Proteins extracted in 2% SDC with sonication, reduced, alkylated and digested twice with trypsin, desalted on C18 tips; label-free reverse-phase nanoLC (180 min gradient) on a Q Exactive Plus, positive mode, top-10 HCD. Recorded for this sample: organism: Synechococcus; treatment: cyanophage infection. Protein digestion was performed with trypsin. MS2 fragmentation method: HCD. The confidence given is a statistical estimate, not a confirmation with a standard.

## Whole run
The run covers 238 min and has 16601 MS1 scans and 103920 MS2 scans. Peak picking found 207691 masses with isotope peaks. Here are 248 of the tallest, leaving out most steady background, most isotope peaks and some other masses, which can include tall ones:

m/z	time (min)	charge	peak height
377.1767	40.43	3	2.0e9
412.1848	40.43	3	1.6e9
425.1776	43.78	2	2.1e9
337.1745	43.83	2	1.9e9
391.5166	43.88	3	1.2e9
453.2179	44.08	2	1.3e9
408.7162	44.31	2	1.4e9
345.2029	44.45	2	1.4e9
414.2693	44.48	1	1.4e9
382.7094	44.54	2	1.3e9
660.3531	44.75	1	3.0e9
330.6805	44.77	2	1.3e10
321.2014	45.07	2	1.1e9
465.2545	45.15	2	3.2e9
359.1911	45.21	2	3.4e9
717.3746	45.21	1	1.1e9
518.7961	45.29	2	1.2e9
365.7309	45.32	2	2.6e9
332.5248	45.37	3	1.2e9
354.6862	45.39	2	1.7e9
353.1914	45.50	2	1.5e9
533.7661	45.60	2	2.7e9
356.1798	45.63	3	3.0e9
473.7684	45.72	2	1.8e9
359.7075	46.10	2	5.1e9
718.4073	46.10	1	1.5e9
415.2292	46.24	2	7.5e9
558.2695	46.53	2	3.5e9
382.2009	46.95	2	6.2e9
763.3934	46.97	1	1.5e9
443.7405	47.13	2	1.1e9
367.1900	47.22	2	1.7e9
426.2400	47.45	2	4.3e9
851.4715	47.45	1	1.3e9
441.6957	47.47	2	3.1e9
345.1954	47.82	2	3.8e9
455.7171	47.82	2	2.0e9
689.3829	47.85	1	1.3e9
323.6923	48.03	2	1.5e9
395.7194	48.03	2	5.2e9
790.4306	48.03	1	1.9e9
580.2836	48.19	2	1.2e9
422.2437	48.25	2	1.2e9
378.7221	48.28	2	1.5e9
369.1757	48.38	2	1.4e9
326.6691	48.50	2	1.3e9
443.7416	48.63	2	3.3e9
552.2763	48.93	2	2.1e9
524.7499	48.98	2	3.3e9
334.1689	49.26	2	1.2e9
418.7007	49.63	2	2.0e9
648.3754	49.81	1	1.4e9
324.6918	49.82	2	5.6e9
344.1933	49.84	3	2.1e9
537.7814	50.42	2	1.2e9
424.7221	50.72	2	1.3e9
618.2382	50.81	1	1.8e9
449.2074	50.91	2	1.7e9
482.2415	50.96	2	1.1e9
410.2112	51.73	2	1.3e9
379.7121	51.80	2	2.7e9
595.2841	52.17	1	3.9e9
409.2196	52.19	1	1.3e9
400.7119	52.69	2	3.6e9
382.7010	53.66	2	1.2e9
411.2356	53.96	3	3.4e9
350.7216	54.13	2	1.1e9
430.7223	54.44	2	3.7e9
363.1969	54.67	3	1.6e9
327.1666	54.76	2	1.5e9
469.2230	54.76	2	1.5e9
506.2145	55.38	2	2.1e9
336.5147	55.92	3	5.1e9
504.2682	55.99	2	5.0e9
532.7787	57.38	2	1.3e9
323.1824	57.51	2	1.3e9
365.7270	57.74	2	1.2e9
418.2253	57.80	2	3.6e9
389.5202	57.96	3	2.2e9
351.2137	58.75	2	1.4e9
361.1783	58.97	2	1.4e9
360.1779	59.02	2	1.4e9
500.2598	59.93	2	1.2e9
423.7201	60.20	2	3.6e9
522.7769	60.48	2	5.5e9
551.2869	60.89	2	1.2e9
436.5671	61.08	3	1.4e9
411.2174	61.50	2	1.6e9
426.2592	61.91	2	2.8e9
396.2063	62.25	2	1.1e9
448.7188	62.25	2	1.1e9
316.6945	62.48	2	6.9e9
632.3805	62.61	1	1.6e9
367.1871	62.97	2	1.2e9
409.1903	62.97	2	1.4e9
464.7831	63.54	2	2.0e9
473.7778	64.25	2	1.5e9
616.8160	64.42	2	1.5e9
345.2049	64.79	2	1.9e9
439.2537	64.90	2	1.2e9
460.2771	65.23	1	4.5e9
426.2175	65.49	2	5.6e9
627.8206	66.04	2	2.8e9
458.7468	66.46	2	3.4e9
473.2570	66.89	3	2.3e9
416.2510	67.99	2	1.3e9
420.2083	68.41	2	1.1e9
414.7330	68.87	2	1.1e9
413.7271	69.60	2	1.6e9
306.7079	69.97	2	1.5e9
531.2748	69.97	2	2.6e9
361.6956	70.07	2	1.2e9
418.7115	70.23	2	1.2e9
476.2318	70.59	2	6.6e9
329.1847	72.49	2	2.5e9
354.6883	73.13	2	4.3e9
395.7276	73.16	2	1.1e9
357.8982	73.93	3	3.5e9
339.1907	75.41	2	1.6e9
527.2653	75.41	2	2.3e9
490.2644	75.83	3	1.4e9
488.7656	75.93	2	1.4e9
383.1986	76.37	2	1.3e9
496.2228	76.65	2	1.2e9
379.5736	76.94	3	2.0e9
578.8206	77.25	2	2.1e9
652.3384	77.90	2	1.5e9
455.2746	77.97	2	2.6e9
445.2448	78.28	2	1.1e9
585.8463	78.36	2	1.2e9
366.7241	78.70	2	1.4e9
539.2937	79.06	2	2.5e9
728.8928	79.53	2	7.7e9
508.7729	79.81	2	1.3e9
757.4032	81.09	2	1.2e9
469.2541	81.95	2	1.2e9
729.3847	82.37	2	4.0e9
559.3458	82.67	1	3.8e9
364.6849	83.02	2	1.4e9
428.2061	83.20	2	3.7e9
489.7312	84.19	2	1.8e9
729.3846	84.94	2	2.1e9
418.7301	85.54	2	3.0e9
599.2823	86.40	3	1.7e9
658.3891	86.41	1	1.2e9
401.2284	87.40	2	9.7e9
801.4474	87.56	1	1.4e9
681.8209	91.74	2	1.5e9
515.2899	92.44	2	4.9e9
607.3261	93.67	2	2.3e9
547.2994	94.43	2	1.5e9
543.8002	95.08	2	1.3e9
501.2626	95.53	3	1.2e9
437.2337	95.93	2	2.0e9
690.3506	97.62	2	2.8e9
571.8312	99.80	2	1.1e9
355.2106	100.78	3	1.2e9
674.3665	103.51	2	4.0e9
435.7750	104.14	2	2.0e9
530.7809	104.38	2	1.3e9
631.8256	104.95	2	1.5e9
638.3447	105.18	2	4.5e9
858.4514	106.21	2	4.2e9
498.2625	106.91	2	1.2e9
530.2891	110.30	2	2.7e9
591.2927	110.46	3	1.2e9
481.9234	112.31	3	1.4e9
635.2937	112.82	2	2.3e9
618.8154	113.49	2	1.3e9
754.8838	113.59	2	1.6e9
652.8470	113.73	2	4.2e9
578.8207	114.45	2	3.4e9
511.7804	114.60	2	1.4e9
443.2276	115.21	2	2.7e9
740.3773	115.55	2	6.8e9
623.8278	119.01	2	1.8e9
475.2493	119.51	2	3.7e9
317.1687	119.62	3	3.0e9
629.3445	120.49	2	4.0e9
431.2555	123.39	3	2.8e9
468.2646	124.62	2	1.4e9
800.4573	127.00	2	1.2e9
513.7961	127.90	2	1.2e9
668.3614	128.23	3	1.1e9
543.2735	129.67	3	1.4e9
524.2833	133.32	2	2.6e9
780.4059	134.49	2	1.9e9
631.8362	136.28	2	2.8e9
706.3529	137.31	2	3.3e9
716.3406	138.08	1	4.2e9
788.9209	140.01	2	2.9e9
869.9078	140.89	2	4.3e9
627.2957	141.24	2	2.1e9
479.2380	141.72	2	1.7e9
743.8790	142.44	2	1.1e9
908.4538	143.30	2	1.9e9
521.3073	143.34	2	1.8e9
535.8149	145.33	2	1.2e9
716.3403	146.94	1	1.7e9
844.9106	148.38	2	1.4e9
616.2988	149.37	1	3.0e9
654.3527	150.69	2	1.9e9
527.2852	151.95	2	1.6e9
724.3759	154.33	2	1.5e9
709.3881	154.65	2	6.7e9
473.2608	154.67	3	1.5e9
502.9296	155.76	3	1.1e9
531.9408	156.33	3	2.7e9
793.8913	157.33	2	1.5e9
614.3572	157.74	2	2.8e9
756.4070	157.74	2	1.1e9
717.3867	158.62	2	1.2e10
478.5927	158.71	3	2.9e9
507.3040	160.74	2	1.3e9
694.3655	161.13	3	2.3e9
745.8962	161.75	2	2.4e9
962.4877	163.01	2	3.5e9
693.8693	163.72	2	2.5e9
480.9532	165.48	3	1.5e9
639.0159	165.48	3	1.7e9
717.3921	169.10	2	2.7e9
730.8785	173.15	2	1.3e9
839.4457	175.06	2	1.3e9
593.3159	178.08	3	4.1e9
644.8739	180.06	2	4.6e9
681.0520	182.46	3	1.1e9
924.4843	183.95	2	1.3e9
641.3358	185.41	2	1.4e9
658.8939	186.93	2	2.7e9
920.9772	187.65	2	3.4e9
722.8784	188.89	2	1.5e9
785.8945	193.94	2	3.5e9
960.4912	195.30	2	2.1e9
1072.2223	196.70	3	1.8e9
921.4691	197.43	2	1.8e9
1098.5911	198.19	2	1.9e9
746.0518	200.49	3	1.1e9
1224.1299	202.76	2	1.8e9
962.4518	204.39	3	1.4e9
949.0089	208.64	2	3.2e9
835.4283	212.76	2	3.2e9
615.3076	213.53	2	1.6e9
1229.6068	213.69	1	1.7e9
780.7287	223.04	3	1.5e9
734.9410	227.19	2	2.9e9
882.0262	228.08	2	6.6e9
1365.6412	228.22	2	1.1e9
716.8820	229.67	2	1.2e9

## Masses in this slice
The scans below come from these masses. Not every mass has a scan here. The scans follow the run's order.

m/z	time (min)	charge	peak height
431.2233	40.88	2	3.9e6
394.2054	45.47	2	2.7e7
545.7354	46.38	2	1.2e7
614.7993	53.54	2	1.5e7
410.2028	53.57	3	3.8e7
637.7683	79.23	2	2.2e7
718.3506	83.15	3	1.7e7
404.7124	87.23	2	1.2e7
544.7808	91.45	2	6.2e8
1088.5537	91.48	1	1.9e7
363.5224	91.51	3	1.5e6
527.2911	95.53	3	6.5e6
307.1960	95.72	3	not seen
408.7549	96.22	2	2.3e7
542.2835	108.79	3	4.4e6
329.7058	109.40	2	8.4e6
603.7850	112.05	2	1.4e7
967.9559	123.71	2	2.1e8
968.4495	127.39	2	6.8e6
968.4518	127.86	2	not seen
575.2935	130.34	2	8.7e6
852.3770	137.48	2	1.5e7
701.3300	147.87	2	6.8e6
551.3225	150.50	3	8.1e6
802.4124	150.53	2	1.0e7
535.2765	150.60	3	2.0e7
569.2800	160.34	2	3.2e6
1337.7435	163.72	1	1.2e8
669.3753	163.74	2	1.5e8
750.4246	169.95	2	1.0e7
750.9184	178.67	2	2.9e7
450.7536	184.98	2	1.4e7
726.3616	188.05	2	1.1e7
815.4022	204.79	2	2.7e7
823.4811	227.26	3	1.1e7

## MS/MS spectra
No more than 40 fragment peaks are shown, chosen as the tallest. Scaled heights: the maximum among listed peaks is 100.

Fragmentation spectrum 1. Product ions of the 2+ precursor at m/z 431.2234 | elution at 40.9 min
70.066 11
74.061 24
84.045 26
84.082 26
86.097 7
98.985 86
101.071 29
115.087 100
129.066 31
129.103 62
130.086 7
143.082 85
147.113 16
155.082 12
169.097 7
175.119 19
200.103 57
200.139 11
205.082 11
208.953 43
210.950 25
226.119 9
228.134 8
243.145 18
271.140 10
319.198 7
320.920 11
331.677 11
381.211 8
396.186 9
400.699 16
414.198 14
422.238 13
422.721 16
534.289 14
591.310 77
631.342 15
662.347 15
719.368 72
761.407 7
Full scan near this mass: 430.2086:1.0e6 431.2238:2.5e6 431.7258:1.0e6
Fragment ions: [(147.113, "y1 +K"), (319.198, "y3 +TA"), (534.289, "y6 +GGT"), (591.310, "y7 +G"), (662.347, "y8 +A"), (331.677, "y8^2"), (719.368, "y9 +G"), (143.082, "b2 +AA"), (200.103, "b3 +G"), (271.140, "b4 +A"), (129.103, "y1-18"), (130.086, "y1-17"), (200.139, "y2-18"), (115.087, "a2"), (243.145, "a4"), (101.071, "internal-AG-28"), (129.066, "internal-AG"), (74.061, "T immonium"), (84.082, "K-17 immonium")]
Ranking: {"AAGAGGGTTAK": "high"}

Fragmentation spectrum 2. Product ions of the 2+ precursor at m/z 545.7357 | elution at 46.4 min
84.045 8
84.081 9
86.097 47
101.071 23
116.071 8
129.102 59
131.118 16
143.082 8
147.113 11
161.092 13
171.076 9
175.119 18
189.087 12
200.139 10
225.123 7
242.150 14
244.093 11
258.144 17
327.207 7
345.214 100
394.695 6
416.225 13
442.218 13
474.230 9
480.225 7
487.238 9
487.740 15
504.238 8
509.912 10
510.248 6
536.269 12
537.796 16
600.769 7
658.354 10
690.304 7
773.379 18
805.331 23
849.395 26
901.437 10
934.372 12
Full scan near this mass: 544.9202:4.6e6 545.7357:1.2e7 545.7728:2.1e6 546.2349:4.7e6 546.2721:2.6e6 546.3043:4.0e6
Fragment ions: [(175.119, "y1 +R"), (474.230, "y4 +SPD"), (690.304, "y6 +TD"), (805.331, "y7 +D"), (934.372, "y8 +E"), (129.102, "a1"), (258.144, "a2"), (84.045, "E-18 immonium")]
Ranking: {"(cam)-VEDTDSPDR": "moderate"}

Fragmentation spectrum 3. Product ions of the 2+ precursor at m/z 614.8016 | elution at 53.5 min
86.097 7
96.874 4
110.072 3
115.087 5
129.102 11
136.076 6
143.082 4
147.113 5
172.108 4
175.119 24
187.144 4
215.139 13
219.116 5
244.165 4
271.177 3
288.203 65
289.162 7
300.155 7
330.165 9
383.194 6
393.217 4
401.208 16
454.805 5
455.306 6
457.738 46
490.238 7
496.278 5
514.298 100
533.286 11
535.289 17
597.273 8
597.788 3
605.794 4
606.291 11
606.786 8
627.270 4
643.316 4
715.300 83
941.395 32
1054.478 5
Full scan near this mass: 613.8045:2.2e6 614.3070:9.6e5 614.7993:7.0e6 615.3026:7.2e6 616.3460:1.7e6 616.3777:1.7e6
Fragment ions: [(175.119, "y1 +R"), (288.203, "y2 +I"), (514.298, "y4 +PE"), (393.217, "y6^2 +RD"), (457.738, "y7^2 +E"), (143.082, "b2 +AA"), (715.300, "b7"), (941.395, "b9 +PE"), (1054.478, "b10 +I"), (271.177, "y2-17"), (115.087, "a2"), (172.108, "a3"), (605.794, "precursor-18^2"), (606.291, "precursor-17^2"), (86.097, "L/I immonium")]
Ranking: {"AAGDERDPEIR": "very high"}

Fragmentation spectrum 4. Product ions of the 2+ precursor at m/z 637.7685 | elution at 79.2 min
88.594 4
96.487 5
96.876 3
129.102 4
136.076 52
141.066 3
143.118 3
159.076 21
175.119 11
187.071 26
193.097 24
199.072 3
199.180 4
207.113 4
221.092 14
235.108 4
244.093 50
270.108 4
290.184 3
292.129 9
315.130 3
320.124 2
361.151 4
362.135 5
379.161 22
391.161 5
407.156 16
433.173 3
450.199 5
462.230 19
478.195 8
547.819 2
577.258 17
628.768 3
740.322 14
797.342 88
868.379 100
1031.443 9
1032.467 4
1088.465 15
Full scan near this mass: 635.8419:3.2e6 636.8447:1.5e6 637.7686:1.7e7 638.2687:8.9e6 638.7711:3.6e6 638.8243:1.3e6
Fragment ions: [(175.119, "y1 +R"), (462.230, "y4 +SAE"), (577.258, "y5 +D"), (740.322, "y6 +Y"), (797.342, "y7 +G"), (868.379, "y8 +A"), (1031.443, "y9 +Y"), (1088.465, "y10 +G"), (187.071, "b2 +DA"), (244.093, "b3 +G"), (407.156, "b4 +Y"), (478.195, "b5 +A"), (159.076, "a2"), (379.161, "a4"), (450.199, "a5"), (628.768, "precursor-18^2"), (193.097, "internal-GY-28"), (207.113, "internal-YA-28"), (221.092, "internal-GY"), (235.108, "internal-YA"), (292.129, "internal-AGY"), (136.076, "Y immonium")]
Ranking: {"DAGYAGYDSAER": "very high"}

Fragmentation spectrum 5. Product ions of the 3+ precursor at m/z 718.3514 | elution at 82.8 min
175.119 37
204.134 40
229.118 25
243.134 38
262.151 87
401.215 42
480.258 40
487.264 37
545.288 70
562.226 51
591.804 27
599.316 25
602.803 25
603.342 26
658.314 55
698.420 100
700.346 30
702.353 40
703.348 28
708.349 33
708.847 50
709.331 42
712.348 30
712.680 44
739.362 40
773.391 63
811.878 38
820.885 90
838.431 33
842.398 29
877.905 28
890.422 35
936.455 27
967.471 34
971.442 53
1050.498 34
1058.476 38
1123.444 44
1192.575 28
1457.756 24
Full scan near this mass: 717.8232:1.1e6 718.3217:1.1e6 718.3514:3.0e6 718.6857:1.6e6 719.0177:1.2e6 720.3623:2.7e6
Fragment ions: [(204.134, "y1 +K(cam)"), (739.362, "y6"), (838.431, "y7 +V"), (967.471, "y8 +E"), (591.804, "y10^2 +SK"), (599.316, "b5"), (842.398, "b7 +NE"), (971.442, "b8 +E"), (1058.476, "b9 +S"), (658.314, "b11^2 +KE"), (712.348, "precursor-18^3"), (712.680, "precursor-17^3")]
Ranking: {"RVDEVNEESKEVSYGVEK(cam)": "low"}

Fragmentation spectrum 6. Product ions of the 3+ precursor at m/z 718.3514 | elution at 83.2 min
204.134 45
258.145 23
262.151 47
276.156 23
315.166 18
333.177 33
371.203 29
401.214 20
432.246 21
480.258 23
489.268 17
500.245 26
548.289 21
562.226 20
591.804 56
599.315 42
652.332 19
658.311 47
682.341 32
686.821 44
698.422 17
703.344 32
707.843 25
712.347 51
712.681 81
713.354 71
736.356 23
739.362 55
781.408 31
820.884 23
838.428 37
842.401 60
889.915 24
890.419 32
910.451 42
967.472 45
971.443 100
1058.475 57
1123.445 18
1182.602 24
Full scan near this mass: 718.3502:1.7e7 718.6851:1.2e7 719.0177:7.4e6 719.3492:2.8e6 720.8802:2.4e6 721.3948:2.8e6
Fragment ions: no assignments
Ranking: no confident match

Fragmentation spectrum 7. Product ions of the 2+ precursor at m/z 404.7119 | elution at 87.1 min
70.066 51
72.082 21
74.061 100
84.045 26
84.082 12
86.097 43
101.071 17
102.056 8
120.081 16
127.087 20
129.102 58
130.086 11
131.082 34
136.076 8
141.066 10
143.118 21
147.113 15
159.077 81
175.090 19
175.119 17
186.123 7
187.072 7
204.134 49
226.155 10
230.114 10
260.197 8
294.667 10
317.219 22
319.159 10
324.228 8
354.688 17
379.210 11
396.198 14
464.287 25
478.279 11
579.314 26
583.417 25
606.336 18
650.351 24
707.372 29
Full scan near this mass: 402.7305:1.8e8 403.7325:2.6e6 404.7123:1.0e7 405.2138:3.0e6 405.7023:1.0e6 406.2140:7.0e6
Fragment ions: [(175.119, "y1 +R"), (379.210, "y3 +GF"), (478.279, "y4 +V"), (606.336, "y5 +Q"), (175.090, "a2"), (396.198, "precursor-17^2"), (72.082, "V immonium"), (84.045, "Q-17 immonium"), (101.071, "Q immonium"), (120.081, "F immonium")]
Ranking: {"AMQVGFR": "high"}

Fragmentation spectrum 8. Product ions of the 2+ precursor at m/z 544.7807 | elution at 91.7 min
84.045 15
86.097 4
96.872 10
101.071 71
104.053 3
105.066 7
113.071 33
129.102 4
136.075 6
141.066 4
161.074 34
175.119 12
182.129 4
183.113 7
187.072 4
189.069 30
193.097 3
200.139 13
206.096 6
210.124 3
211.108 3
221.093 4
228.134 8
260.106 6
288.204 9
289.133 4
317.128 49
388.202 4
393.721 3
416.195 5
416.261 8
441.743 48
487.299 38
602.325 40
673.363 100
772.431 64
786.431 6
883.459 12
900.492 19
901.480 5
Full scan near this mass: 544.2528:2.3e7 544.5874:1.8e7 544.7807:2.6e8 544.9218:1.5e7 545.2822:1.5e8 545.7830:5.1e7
Fragment ions: [(175.119, "y1 +R"), (288.204, "y2 +L"), (416.261, "y3 +Q"), (487.299, "y4 +A"), (602.325, "y5 +D"), (673.363, "y6 +A"), (772.431, "y7 +V"), (900.492, "y8 +Q"), (189.069, "b2 +GM"), (317.128, "b3 +Q"), (416.195, "b4 +V"), (883.459, "y8-17"), (441.743, "y8-18^2"), (161.074, "a2"), (289.133, "a3"), (388.202, "a4"), (187.072, "internal-AD"), (200.139, "internal-QV-28"), (228.134, "internal-QV"), (260.106, "internal-MQ"), (84.045, "Q-17 immonium"), (86.097, "L/I immonium"), (101.071, "Q immonium"), (104.053, "M immonium")]
Ranking: {"GMQVADAQLR": "very high"}

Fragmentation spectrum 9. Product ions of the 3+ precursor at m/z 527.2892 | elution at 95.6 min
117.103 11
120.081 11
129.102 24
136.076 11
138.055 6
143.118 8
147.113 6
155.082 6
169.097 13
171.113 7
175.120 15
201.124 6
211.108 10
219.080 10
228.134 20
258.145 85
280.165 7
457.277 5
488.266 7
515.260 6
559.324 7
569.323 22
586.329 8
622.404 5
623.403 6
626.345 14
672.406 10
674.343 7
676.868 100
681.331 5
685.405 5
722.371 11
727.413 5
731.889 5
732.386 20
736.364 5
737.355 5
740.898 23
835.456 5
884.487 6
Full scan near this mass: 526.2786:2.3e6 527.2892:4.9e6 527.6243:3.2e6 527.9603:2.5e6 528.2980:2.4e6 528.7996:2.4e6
Fragment ions: [(175.120, "y1 +R"), (559.324, "y5"), (280.165, "y5^2"), (672.406, "y6 +L"), (884.487, "y8 +PD"), (569.323, "y10^2 +PR"), (626.345, "y11^2 +N"), (676.868, "y12^2 +T"), (740.898, "y13^2 +Q"), (228.134, "b2 +VQ"), (731.889, "y13-18^2"), (732.386, "y13-17^2"), (211.108, "b2-17"), (201.124, "internal-LS")]
Ranking: {"VQTNPRPDLPLSSR": "very high"}

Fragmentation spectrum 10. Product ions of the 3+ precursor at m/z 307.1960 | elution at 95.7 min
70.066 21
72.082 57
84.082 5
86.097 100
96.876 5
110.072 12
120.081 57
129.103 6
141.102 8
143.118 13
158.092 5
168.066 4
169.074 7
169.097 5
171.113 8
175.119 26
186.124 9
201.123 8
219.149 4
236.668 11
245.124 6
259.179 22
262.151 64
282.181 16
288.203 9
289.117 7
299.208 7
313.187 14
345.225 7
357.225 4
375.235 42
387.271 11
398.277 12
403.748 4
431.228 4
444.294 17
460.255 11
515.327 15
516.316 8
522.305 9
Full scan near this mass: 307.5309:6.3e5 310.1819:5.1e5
Fragment ions: [(175.119, "y1 +R"), (262.151, "y2 +S"), (375.235, "y3 +L"), (522.305, "y4 +F"), (403.748, "y6^2 +K(cam)V"), (299.208, "b2 +LK(cam)"), (398.277, "b3 +V"), (158.092, "y1-17"), (245.124, "y2-17"), (357.225, "y3-18"), (282.181, "b2-17"), (141.102, "b2-18^2"), (201.123, "internal-LS"), (72.082, "V immonium"), (86.097, "L/I immonium"), (120.081, "F immonium")]
Ranking: {"LK(cam)VFLSR": "low", "(cam)-LKVFLSR": "very low"}
Same sequence; the site is what is uncertain.

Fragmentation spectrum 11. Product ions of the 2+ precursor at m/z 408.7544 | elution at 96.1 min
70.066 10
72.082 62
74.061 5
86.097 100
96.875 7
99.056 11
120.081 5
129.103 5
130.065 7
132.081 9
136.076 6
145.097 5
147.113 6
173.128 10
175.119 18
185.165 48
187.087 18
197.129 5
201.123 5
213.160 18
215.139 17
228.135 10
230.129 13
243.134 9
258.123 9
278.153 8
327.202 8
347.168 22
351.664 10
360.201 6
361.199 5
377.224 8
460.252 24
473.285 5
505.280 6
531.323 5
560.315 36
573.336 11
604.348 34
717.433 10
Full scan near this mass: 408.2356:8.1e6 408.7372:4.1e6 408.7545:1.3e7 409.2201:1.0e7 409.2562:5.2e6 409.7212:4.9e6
Fragment ions: [(147.113, "y1 +K"), (278.153, "y2 +M"), (377.224, "y3 +V"), (505.280, "y4 +Q"), (604.348, "y5 +V"), (717.433, "y6 +L"), (213.160, "b2 +VL"), (129.103, "y1-18"), (185.165, "a2"), (228.135, "internal-VQ"), (327.202, "internal-VQV"), (72.082, "V immonium"), (86.097, "L/I immonium")]
Ranking: {"VLVQVMK": "very high"}

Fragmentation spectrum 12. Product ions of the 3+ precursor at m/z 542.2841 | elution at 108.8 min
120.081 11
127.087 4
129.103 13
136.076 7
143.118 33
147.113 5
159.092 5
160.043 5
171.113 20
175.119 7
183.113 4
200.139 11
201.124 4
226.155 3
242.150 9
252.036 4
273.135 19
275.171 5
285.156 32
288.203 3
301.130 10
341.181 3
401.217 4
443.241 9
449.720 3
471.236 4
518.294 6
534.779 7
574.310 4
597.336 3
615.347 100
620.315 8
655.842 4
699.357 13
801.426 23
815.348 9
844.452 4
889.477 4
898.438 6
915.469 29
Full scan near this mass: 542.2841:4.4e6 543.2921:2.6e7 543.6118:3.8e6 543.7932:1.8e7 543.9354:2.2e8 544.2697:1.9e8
Fragment ions: [(175.119, "y1 +R"), (518.294, "y4 +TLE"), (615.347, "y5 +P"), (574.310, "y10^2"), (655.842, "y11^2 +Y"), (699.357, "y12^2 +S"), (597.336, "y5-18"), (200.139, "a2"), (136.076, "Y immonium")]
Ranking: {"NLSYSYGPKPTLER": "high"}

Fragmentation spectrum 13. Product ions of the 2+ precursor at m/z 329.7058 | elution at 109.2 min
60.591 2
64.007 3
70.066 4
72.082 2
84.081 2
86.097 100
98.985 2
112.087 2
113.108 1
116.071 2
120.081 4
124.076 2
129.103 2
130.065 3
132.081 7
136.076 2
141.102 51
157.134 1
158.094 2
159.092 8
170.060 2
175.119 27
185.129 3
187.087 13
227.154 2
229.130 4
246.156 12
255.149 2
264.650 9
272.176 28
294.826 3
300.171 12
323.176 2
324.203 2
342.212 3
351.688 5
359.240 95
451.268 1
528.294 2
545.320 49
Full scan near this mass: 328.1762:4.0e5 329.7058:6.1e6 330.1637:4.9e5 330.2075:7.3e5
Fragment ions: no assignments
Ranking: not identified

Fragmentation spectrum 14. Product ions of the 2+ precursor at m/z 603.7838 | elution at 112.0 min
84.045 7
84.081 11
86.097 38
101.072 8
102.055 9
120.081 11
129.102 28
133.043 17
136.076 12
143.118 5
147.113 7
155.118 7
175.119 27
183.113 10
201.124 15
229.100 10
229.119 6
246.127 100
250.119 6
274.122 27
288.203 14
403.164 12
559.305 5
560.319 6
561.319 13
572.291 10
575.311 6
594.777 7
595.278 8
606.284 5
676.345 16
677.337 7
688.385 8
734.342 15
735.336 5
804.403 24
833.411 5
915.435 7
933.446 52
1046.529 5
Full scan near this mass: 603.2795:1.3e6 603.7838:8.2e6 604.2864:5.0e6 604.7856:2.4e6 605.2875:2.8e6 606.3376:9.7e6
Fragment ions: [(175.119, "y1 +R"), (288.203, "y2 +L"), (561.319, "y4 +C(cam)L"), (676.345, "y5 +D"), (804.403, "y6 +Q"), (933.446, "y7 +E"), (1046.529, "y8 +L"), (274.122, "b2 +C(cam)L"), (403.164, "b3 +E"), (915.435, "y7-18"), (133.043, "a1"), (246.127, "a2"), (594.777, "precursor-18^2"), (84.045, "E-18 immonium"), (86.097, "L/I immonium"), (101.072, "Q immonium"), (102.055, "E immonium"), (595.278, "precursor-18^2 isotope")]
Ranking: {"C(cam)LEQDC(cam)LLR": "very high"}

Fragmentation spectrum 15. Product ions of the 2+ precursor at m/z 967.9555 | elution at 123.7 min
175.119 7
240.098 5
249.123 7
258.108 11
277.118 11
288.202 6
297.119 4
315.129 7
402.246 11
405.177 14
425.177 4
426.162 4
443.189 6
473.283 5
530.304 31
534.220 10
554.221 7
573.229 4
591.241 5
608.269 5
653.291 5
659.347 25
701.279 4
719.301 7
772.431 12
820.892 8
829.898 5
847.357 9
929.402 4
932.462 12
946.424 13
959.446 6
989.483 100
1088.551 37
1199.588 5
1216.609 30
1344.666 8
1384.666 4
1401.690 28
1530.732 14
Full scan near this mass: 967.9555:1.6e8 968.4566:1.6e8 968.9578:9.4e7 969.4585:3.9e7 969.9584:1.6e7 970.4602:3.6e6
Fragment ions: [(175.119, "y1 +R"), (288.202, "y2 +L"), (402.246, "y3 +N"), (473.283, "y4 +A"), (530.304, "y5 +G"), (659.347, "y6 +E"), (772.431, "y7 +I"), (932.462, "y8 +C(cam)"), (989.483, "y9 +G"), (1088.551, "y10 +V"), (1216.609, "y11 +Q"), (1344.666, "y12 +Q"), (1401.690, "y13 +G"), (1530.732, "y14 +E"), (829.898, "y15^2 +Q"), (277.118, "b2 +FE"), (405.177, "b3 +Q"), (534.220, "b4 +E"), (591.241, "b5 +G"), (719.301, "b6 +Q"), (847.357, "b7 +Q"), (946.424, "b8 +V"), (1199.588, "y11-17"), (1384.666, "y13-17"), (820.892, "y15-18^2"), (573.229, "b5-18"), (929.402, "b8-17"), (249.123, "a2"), (959.446, "precursor-17^2"), (240.098, "internal-EQ-18"), (258.108, "internal-EQ"), (297.119, "internal-QEG-18"), (315.129, "internal-QEG"), (443.189, "internal-QEGQ")]
Ranking: {"FEQEGQQVGC(cam)IEGANLR": "very high"}

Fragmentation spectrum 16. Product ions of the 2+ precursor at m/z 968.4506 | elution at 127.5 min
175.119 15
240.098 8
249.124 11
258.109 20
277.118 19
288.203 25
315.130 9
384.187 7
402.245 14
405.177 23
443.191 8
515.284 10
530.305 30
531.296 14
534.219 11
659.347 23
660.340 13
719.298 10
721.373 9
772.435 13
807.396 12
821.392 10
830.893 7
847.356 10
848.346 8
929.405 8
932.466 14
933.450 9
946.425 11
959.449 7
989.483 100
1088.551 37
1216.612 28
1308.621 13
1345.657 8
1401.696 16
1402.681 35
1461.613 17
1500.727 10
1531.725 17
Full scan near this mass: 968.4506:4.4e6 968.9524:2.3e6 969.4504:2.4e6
Compared with scan 15, the neutral mass is about 0.99 Da heavier. Recurring here: scan 15's y3, y5, y6, y7, y8, y9, y10 and y11. Moved by the same mass: that scan's b7 to 848.346, y12 to 1345.657, y13 to 1402.681, y14 to 1531.725.
Fragment ions: [(175.119, "y1 +R"), (288.203, "y2 +L"), (402.245, "y3 +N"), (530.305, "y5 +GA"), (659.347, "y6 +E"), (772.435, "y7 +I"), (932.466, "y8 +C(cam)"), (989.483, "y9 +G"), (1088.551, "y10 +V"), (1216.612, "y11 +Q"), (1345.657, "y12 +Q(deam)"), (1402.681, "y13 +G"), (1531.725, "y14 +E"), (277.118, "b2 +FE"), (405.177, "b3 +Q"), (534.219, "b4 +E"), (848.346, "b7 +GQ(deam)Q"), (821.392, "y15-18^2"), (929.405, "b8-18"), (249.124, "a2"), (959.449, "precursor-18^2"), (240.098, "internal-EQ-18"), (258.109, "internal-EQ"), (315.130, "internal-QEG")]
Ranking: {"FEQEGQ(deam)QVGC(cam)IEGANLR": "low", "FEQEGQQVGC(cam)IEGANLR at M+1": "very low", "FEQEGQQ(deam)VGC(cam)IEGANLR": "very low"}

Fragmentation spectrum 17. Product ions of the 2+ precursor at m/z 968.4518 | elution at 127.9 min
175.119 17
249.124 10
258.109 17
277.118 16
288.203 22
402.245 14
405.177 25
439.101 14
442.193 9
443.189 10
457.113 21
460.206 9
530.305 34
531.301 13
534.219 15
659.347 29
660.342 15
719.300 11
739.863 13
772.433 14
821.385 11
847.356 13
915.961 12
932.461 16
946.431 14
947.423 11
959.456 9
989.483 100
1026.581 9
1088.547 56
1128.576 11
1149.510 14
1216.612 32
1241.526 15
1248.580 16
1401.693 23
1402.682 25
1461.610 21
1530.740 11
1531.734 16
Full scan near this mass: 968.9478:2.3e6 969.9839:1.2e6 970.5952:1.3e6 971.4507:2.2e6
Fragment ions: [(175.119, "y1 +R"), (288.203, "y2 +L"), (402.245, "y3 +N"), (530.305, "y5 +GA"), (659.347, "y6 +E"), (772.433, "y7 +I"), (932.461, "y8 +C(cam)"), (989.483, "y9 +G"), (1088.547, "y10 +V"), (1216.612, "y11 +Q"), (1401.693, "y13 +GQ"), (1530.740, "y14 +E"), (277.118, "b2 +FE"), (405.177, "b3 +Q"), (534.219, "b4 +E"), (719.300, "b6 +GQ"), (847.356, "b7 +Q"), (946.431, "b8 +V"), (821.385, "y15-17^2"), (249.124, "a2"), (258.109, "internal-EQ"), (443.189, "internal-QEGQ"), (1531.734, "y14 isotope")]
Ranking: {"FEQEGQQVGC(cam)IEGANLR at M+1": "high"}

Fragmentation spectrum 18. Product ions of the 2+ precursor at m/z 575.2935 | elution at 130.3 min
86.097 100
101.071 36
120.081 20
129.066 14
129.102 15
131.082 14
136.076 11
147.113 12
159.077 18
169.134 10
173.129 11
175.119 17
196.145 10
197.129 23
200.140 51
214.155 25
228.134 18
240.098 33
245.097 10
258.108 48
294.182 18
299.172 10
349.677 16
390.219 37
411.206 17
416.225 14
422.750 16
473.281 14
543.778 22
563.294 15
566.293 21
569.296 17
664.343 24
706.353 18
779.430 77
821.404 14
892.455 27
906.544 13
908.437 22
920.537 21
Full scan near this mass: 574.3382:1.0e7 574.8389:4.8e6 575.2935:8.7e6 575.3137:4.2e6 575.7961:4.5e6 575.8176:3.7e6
Fragment ions: [(147.113, "y1 +K"), (294.182, "y2 +F"), (821.404, "y7"), (411.206, "y7^2"), (908.437, "y8 +S"), (129.102, "y1-18"), (101.071, "a1"), (214.155, "a2"), (566.293, "precursor-18^2"), (86.097, "L/I immonium"), (120.081, "F immonium")]
Ranking: {"QISPDISDFK": "high"}

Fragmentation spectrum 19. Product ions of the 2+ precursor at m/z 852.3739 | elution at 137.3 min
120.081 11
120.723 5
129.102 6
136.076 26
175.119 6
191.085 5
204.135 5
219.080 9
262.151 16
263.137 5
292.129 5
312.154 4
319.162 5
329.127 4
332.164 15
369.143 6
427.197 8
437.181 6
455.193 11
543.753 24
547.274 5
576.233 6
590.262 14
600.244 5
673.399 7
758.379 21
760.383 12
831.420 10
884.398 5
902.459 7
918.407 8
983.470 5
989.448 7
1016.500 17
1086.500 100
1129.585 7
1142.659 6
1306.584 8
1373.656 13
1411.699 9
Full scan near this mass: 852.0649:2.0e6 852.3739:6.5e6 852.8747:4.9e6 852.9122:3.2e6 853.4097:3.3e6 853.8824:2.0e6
Fragment ions: [(175.119, "y1 +R"), (262.151, "y2 +S"), (758.379, "y7"), (918.407, "y8 +C(cam)"), (989.448, "y9 +A"), (1086.500, "y10 +P"), (543.753, "y10^2"), (1306.584, "y12 +GY"), (455.193, "b4"), (437.181, "b4-18"), (600.244, "b5-18"), (427.197, "a4"), (292.129, "internal-SFG"), (329.127, "internal-PAC(cam)"), (120.081, "F immonium"), (136.076, "Y immonium")]
Ranking: {"YSFGYPAC(cam)PNVADSR": "high"}
Another precursor seems to contribute: M(ox)AIDEINAAGGVEVDGK (2+), giving y2 204.135, b2 219.080, y3 319.162, b3 332.164, y5 547.274, b5 576.233, y8 760.383, y9 831.420, y10 902.459, y11 1016.500, y12 1129.585, y14 1373.656

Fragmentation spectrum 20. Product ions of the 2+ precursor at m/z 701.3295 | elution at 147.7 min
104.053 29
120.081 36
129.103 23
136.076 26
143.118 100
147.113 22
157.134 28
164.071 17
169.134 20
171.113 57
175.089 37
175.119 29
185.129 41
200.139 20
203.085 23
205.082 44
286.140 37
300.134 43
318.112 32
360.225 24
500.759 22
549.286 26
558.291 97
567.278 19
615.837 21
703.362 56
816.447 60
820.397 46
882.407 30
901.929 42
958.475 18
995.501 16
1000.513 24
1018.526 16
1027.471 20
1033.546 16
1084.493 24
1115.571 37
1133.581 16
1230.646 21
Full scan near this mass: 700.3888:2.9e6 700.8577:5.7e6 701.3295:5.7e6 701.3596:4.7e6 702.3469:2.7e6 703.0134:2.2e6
Fragment ions: [(205.082, "y2 +DA"), (203.085, "b2 +MA"), (318.112, "b3 +D"), (1027.471, "b9"), (1084.493, "b10 +G"), (175.089, "a2"), (104.053, "M immonium")]
Ranking: {"MADLTC(cam)HVVGLDA": "high"}

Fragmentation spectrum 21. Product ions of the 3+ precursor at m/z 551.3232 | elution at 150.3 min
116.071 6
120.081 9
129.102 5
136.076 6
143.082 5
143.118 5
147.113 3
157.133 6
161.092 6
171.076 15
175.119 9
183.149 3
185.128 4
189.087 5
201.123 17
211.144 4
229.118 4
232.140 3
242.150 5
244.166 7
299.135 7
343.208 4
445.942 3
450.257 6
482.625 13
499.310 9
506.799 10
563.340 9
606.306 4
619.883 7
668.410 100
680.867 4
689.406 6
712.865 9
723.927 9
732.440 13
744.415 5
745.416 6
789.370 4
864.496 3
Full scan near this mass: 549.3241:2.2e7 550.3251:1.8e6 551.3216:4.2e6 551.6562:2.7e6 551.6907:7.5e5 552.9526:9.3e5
Fragment ions: [(175.119, "y1 +R"), (343.208, "y3 +PA"), (499.310, "y4 +R"), (450.257, "y8^2"), (506.799, "y9^2 +L"), (563.340, "y10^2 +L"), (619.883, "y11^2 +L"), (668.410, "y12^2 +P"), (445.942, "y12^3"), (732.440, "y13^2 +Q"), (189.087, "b2 +ST"), (723.927, "y13-17^2"), (171.076, "b2-18"), (299.135, "b3-18"), (161.092, "a2"), (183.149, "internal-PL-28"), (211.144, "internal-PL")]
Ranking: {"STQPLLLLTADRPAR": "very high"}

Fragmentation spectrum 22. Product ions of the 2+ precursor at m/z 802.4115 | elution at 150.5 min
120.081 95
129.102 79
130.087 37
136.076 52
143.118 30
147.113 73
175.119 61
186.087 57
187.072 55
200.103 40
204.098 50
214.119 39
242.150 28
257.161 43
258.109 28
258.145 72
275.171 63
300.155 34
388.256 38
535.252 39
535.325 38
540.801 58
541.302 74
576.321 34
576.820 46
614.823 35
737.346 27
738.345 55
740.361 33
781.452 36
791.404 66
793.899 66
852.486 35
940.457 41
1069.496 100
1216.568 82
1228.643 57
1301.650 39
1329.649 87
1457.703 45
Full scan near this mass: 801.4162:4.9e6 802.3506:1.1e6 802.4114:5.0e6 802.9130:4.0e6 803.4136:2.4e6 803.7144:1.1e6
Fragment ions: [(147.113, "y1 +K"), (275.171, "y2 +Q"), (388.256, "y3 +L"), (535.325, "y4 +F"), (940.457, "b8"), (1069.496, "b9 +E"), (535.252, "b9^2"), (1216.568, "b10 +F"), (1329.649, "b11 +L"), (1457.703, "b12 +Q"), (129.102, "y1-18"), (130.087, "y1-17"), (257.161, "y2-18"), (258.145, "y2-17"), (1301.650, "a11"), (793.899, "precursor-17^2"), (242.150, "internal-LQ"), (120.081, "F immonium"), (136.076, "Y immonium")]
Ranking: {"YRGSEFTVEFLQK": "high"}

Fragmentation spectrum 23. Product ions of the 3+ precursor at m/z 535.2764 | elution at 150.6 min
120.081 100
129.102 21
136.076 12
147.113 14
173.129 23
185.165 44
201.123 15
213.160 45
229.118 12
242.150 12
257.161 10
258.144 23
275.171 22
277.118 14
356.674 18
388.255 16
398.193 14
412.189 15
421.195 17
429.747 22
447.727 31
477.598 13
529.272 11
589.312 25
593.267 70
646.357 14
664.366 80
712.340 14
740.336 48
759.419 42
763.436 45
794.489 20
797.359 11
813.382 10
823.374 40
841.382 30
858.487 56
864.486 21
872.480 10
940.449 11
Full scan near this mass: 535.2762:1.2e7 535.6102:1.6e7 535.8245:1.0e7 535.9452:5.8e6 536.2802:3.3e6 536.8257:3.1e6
Same neutral mass as scan 22, at another charge and at about the same time. Recurring here: that scan's b8, y1, y2 and y3.
Fragment ions: [(147.113, "y1 +K"), (275.171, "y2 +Q"), (388.255, "y3 +L"), (664.366, "y5 +EF"), (763.436, "y6 +V"), (864.486, "y7 +T"), (593.267, "b5"), (740.336, "b6 +F"), (841.382, "b7 +T"), (421.195, "b7^2"), (940.449, "b8 +V"), (129.102, "y1-18"), (257.161, "y2-18"), (258.144, "y2-17"), (646.357, "y5-18"), (823.374, "b7-18"), (412.189, "b7-18^2"), (712.340, "a6"), (529.272, "precursor-18^3"), (173.129, "internal-TV-28"), (201.123, "internal-TV"), (229.118, "internal-VE"), (242.150, "internal-LQ"), (277.118, "internal-EF"), (120.081, "F immonium"), (136.076, "Y immonium")]
Ranking: {"YRGSEFTVEFLQK": "very high"}

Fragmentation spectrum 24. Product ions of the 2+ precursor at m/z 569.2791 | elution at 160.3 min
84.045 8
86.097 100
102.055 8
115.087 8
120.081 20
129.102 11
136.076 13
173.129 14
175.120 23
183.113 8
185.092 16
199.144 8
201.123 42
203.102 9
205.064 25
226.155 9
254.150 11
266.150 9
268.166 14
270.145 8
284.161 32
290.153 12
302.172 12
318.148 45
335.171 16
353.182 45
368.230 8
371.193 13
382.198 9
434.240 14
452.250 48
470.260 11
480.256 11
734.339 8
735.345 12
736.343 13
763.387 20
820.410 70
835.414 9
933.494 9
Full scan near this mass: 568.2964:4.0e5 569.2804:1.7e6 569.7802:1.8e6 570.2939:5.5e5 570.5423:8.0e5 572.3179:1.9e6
Fragment ions: [(175.120, "y1 +R"), (480.256, "y4 +SAF"), (763.387, "y6 +PW"), (382.198, "y6^2"), (820.410, "y7 +G"), (933.494, "y8 +I"), (205.064, "b2 +M(ox)G"), (318.148, "b3 +I"), (254.150, "b3-64"), (290.153, "a3"), (268.166, "internal-IGP"), (86.097, "L/I immonium"), (120.081, "F immonium")]
Ranking: {"M(ox)GIGPWSAFR": "very high"}

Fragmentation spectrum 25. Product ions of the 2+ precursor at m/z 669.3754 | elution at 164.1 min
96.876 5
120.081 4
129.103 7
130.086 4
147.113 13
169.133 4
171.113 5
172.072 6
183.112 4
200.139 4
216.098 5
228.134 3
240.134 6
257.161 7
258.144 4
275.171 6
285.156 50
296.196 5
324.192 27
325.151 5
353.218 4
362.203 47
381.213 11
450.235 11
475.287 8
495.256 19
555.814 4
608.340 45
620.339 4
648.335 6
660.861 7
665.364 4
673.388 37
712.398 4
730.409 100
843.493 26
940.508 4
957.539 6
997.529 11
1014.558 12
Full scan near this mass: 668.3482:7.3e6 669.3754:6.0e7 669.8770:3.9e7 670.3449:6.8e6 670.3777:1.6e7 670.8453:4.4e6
Fragment ions: [(147.113, "y1 +K"), (275.171, "y2 +Q"), (362.203, "y3 +S"), (475.287, "y4 +I"), (673.388, "y6 +PT"), (730.409, "y7 +G"), (843.493, "y8 +L"), (957.539, "y9 +N"), (1014.558, "y10 +G"), (324.192, "b3 +(pyro)-QVL"), (381.213, "b4 +G"), (495.256, "b5 +N"), (608.340, "b6 +L"), (665.364, "b7 +G"), (129.103, "y1-18"), (130.086, "y1-17"), (257.161, "y2-18"), (258.144, "y2-17"), (712.398, "y7-18"), (940.508, "y9-17"), (997.529, "y10-17"), (555.814, "y11-17^2"), (648.335, "b7-17"), (183.112, "a2"), (296.196, "a3"), (353.218, "a4"), (660.861, "precursor-17^2"), (171.113, "internal-LG"), (172.072, "internal-GN"), (200.139, "internal-NL-28"), (216.098, "internal-SQ"), (228.134, "internal-NL"), (285.156, "internal-LGN")]
Ranking: {"(pyro)-QVLGNLGPTISQK": "very high"}

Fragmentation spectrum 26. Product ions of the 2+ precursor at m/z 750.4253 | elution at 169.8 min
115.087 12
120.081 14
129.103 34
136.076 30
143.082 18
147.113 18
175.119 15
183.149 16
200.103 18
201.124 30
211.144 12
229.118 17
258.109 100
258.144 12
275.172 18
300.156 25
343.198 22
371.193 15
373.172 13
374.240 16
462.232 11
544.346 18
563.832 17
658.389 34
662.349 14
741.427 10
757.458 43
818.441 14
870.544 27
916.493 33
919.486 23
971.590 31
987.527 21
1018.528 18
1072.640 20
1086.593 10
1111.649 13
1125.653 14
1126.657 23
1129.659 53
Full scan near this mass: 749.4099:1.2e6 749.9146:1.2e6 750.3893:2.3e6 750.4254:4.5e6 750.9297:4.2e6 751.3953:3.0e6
Fragment ions: [(147.113, "y1 +K"), (275.172, "y2 +Q"), (374.240, "y3 +V"), (544.346, "y5 +GL"), (658.389, "y6 +N"), (757.458, "y7 +V"), (870.544, "y8 +L"), (971.590, "y9 +T"), (1072.640, "y10 +T"), (1129.659, "y11 +G"), (143.082, "b2 +AA"), (258.109, "b3 +D"), (371.193, "b4 +L"), (129.103, "y1-18"), (258.144, "y2-17"), (1111.649, "y11-18"), (115.087, "a2"), (343.198, "a4"), (741.427, "precursor-18^2"), (201.124, "internal-DL-28"), (229.118, "internal-DL"), (300.156, "internal-ADL")]
Ranking: {"AADLGTTLVNGLVQK": "very high"}

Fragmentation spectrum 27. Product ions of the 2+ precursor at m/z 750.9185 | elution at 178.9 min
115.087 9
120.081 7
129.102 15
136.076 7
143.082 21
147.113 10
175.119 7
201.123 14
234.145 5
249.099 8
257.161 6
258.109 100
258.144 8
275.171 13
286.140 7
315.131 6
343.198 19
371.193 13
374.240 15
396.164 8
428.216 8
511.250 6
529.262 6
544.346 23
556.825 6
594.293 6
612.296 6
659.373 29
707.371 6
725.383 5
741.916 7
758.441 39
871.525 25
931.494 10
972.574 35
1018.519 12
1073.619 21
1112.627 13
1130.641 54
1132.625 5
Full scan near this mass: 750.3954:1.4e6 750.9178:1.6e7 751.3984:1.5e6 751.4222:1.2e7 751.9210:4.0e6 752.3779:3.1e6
Compared with scan 26, this peptide measures about 0.99 Da heavier. Recurring here: scan 26's b2, b3, b4, y1, y2, y3 and y5. Moved by the same mass: scan 26's y6 to 659.373, y7 to 758.441, y8 to 871.525, y9 to 972.574, y10 to 1073.619.
Fragment ions: [(147.113, "y1 +K"), (275.171, "y2 +Q"), (374.240, "y3 +V"), (544.346, "y5 +GL"), (659.373, "y6 +N(deam)"), (758.441, "y7 +V"), (871.525, "y8 +L"), (972.574, "y9 +T"), (1073.619, "y10 +T"), (1130.641, "y11 +G"), (143.082, "b2 +AA"), (258.109, "b3 +D"), (371.193, "b4 +L"), (428.216, "b5 +G"), (529.262, "b6 +T"), (129.102, "y1-18"), (257.161, "y2-18"), (258.144, "y2-17"), (1112.627, "y11-18"), (556.825, "y11-18^2"), (511.250, "b6-18"), (612.296, "b7-18"), (725.383, "b8-18"), (115.087, "a2"), (343.198, "a4"), (741.916, "precursor-18^2"), (286.140, "internal-DLG")]
Ranking: {"AADLGTTLVN(deam)GLVQK": "very high"}

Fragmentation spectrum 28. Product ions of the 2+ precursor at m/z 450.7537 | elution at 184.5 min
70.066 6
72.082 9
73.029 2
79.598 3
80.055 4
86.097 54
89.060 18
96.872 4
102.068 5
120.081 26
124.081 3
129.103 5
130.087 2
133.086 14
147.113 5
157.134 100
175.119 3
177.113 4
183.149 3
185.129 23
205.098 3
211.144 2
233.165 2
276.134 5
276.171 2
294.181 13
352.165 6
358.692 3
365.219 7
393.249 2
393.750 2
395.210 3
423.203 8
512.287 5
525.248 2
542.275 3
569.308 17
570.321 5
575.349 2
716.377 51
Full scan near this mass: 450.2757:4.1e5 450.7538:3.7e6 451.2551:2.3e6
Fragment ions: [(147.113, "y1 +K"), (294.181, "y2 +F"), (365.219, "y3 +A"), (512.287, "y4 +F"), (569.308, "y5 +G"), (716.377, "y6 +F"), (358.692, "y6^2"), (185.129, "b2 +AI"), (129.103, "y1-18"), (130.087, "y1-17"), (276.171, "y2-18"), (157.134, "a2"), (205.098, "internal-FG"), (276.134, "internal-GFA"), (352.165, "internal-FGF"), (423.203, "internal-FGFA"), (86.097, "L/I immonium"), (120.081, "F immonium")]
Ranking: {"AIFGFAFK": "very high"}

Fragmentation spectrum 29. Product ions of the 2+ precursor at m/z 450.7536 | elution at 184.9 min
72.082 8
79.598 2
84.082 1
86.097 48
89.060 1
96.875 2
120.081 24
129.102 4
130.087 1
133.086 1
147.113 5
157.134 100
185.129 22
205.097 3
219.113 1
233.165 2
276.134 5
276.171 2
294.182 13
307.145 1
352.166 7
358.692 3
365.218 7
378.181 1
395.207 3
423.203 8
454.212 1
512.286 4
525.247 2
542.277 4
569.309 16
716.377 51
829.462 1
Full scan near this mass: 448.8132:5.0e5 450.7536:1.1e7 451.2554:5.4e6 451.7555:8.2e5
The same precursor as scan 28 and at about the same time. Shared peaks include that scan's b2, y1, y2, y3, y4, y5, y6 and y6^2.
Fragment ions: [(147.113, "y1 +K"), (294.182, "y2 +F"), (365.218, "y3 +A"), (512.286, "y4 +F"), (569.309, "y5 +G"), (716.377, "y6 +F"), (358.692, "y6^2"), (829.462, "y7 +I"), (185.129, "b2 +AI"), (129.102, "y1-18"), (130.087, "y1-17"), (276.171, "y2-18"), (157.134, "a2"), (205.097, "internal-FG"), (219.113, "internal-FA"), (276.134, "internal-GFA"), (352.166, "internal-FGF"), (423.203, "internal-FGFA"), (84.082, "K-17 immonium"), (86.097, "L/I immonium"), (120.081, "F immonium")]
Ranking: {"AIFGFAFK": "very high"}

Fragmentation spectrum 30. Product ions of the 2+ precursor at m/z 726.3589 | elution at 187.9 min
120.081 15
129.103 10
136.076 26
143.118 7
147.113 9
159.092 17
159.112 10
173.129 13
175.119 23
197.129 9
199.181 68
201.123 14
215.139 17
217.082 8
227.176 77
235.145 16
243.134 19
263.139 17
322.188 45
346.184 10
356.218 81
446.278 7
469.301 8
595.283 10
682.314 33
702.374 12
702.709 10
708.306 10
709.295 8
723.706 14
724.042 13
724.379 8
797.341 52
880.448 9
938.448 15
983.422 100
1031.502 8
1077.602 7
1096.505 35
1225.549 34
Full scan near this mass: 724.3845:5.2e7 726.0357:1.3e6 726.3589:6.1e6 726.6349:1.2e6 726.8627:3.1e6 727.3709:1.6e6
Fragment ions: [(175.119, "y1 +R"), (322.188, "y2 +F"), (595.283, "y5 +SAD"), (682.314, "y6 +S"), (797.341, "y7 +D"), (983.422, "y8 +W"), (1096.505, "y9 +I"), (1225.549, "y10 +E"), (227.176, "b2 +LL"), (356.218, "b3 +E"), (469.301, "b4 +I"), (199.181, "a2"), (215.139, "internal-LE-28"), (243.134, "internal-LE"), (120.081, "F immonium"), (159.092, "W immonium")]
Ranking: {"LLEIWDSSADFR": "very high"}

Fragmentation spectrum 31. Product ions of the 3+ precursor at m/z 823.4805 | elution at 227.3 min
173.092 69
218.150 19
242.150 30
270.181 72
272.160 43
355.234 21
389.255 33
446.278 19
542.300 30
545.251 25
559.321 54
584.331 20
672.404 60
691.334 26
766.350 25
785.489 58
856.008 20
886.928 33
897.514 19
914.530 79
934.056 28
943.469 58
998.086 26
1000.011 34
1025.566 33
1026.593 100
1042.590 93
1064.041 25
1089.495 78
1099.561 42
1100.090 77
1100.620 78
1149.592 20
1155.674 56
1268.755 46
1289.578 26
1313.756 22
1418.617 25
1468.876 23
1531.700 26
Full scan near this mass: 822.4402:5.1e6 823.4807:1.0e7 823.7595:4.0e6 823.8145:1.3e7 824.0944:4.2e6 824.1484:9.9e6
Fragment ions: [(218.150, "y2 +AK"), (559.321, "y5 +NNI"), (672.404, "y6 +I"), (785.489, "y7 +L"), (914.530, "y8 +E"), (1042.590, "y9 +Q"), (1155.674, "y10 +I"), (1268.755, "y11 +L"), (1468.876, "y13 +TV"), (856.008, "y15^2 +GK(cam)"), (934.056, "y17^2 +GV"), (998.086, "y19^2 +GA"), (1026.593, "y20^2 +G"), (270.181, "b3 +VGL"), (1313.756, "b14"), (1025.566, "y9-17"), (242.150, "internal-IQ"), (355.234, "internal-LIQ")]
Ranking: {"VGLFGGAGVGK(cam)TVLIQELINNIAK": "moderate"}

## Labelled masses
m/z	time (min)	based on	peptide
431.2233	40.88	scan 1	AAGAGGGTTAK
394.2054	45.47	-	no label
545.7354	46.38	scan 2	(cam)-VEDTDSPDR (uncertain)
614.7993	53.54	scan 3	AAGDERDPEIR
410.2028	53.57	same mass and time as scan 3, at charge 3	AAGDERDPEIR
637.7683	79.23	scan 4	DAGYAGYDSAER
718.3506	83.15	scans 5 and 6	RVDEVNEESKEVSYGVEK(cam) (only a guess)
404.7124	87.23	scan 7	AMQVGFR
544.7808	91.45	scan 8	GMQVADAQLR
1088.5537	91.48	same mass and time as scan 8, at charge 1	GMQVADAQLR
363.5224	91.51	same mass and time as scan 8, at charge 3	GMQVADAQLR
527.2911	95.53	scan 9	VQTNPRPDLPLSSR
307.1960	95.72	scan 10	LK(cam)VFLSR (only a guess)
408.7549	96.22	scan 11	VLVQVMK
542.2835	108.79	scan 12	NLSYSYGPKPTLER
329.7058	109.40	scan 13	no label
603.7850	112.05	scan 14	C(cam)LEQDC(cam)LLR
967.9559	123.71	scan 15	FEQEGQQVGC(cam)IEGANLR
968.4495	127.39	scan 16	FEQEGQ(deam)QVGC(cam)IEGANLR (modification uncertain)
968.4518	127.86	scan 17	FEQEGQQVGC(cam)IEGANLR at M+1
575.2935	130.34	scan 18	QISPDISDFK
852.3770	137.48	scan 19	YSFGYPAC(cam)PNVADSR
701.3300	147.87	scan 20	MADLTC(cam)HVVGLDA
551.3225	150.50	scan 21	STQPLLLLTADRPAR
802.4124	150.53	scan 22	YRGSEFTVEFLQK
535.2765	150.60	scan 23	YRGSEFTVEFLQK
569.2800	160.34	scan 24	M(ox)GIGPWSAFR
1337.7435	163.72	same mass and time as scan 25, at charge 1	(pyro)-QVLGNLGPTISQK
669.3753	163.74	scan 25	(pyro)-QVLGNLGPTISQK
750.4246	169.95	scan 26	AADLGTTLVNGLVQK
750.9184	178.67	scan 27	AADLGTTLVN(deam)GLVQK
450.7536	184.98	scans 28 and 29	AIFGFAFK
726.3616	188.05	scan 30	LLEIWDSSADFR
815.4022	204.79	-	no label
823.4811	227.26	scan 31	VGLFGGAGVGK(cam)TVLIQELINNIAK (uncertain)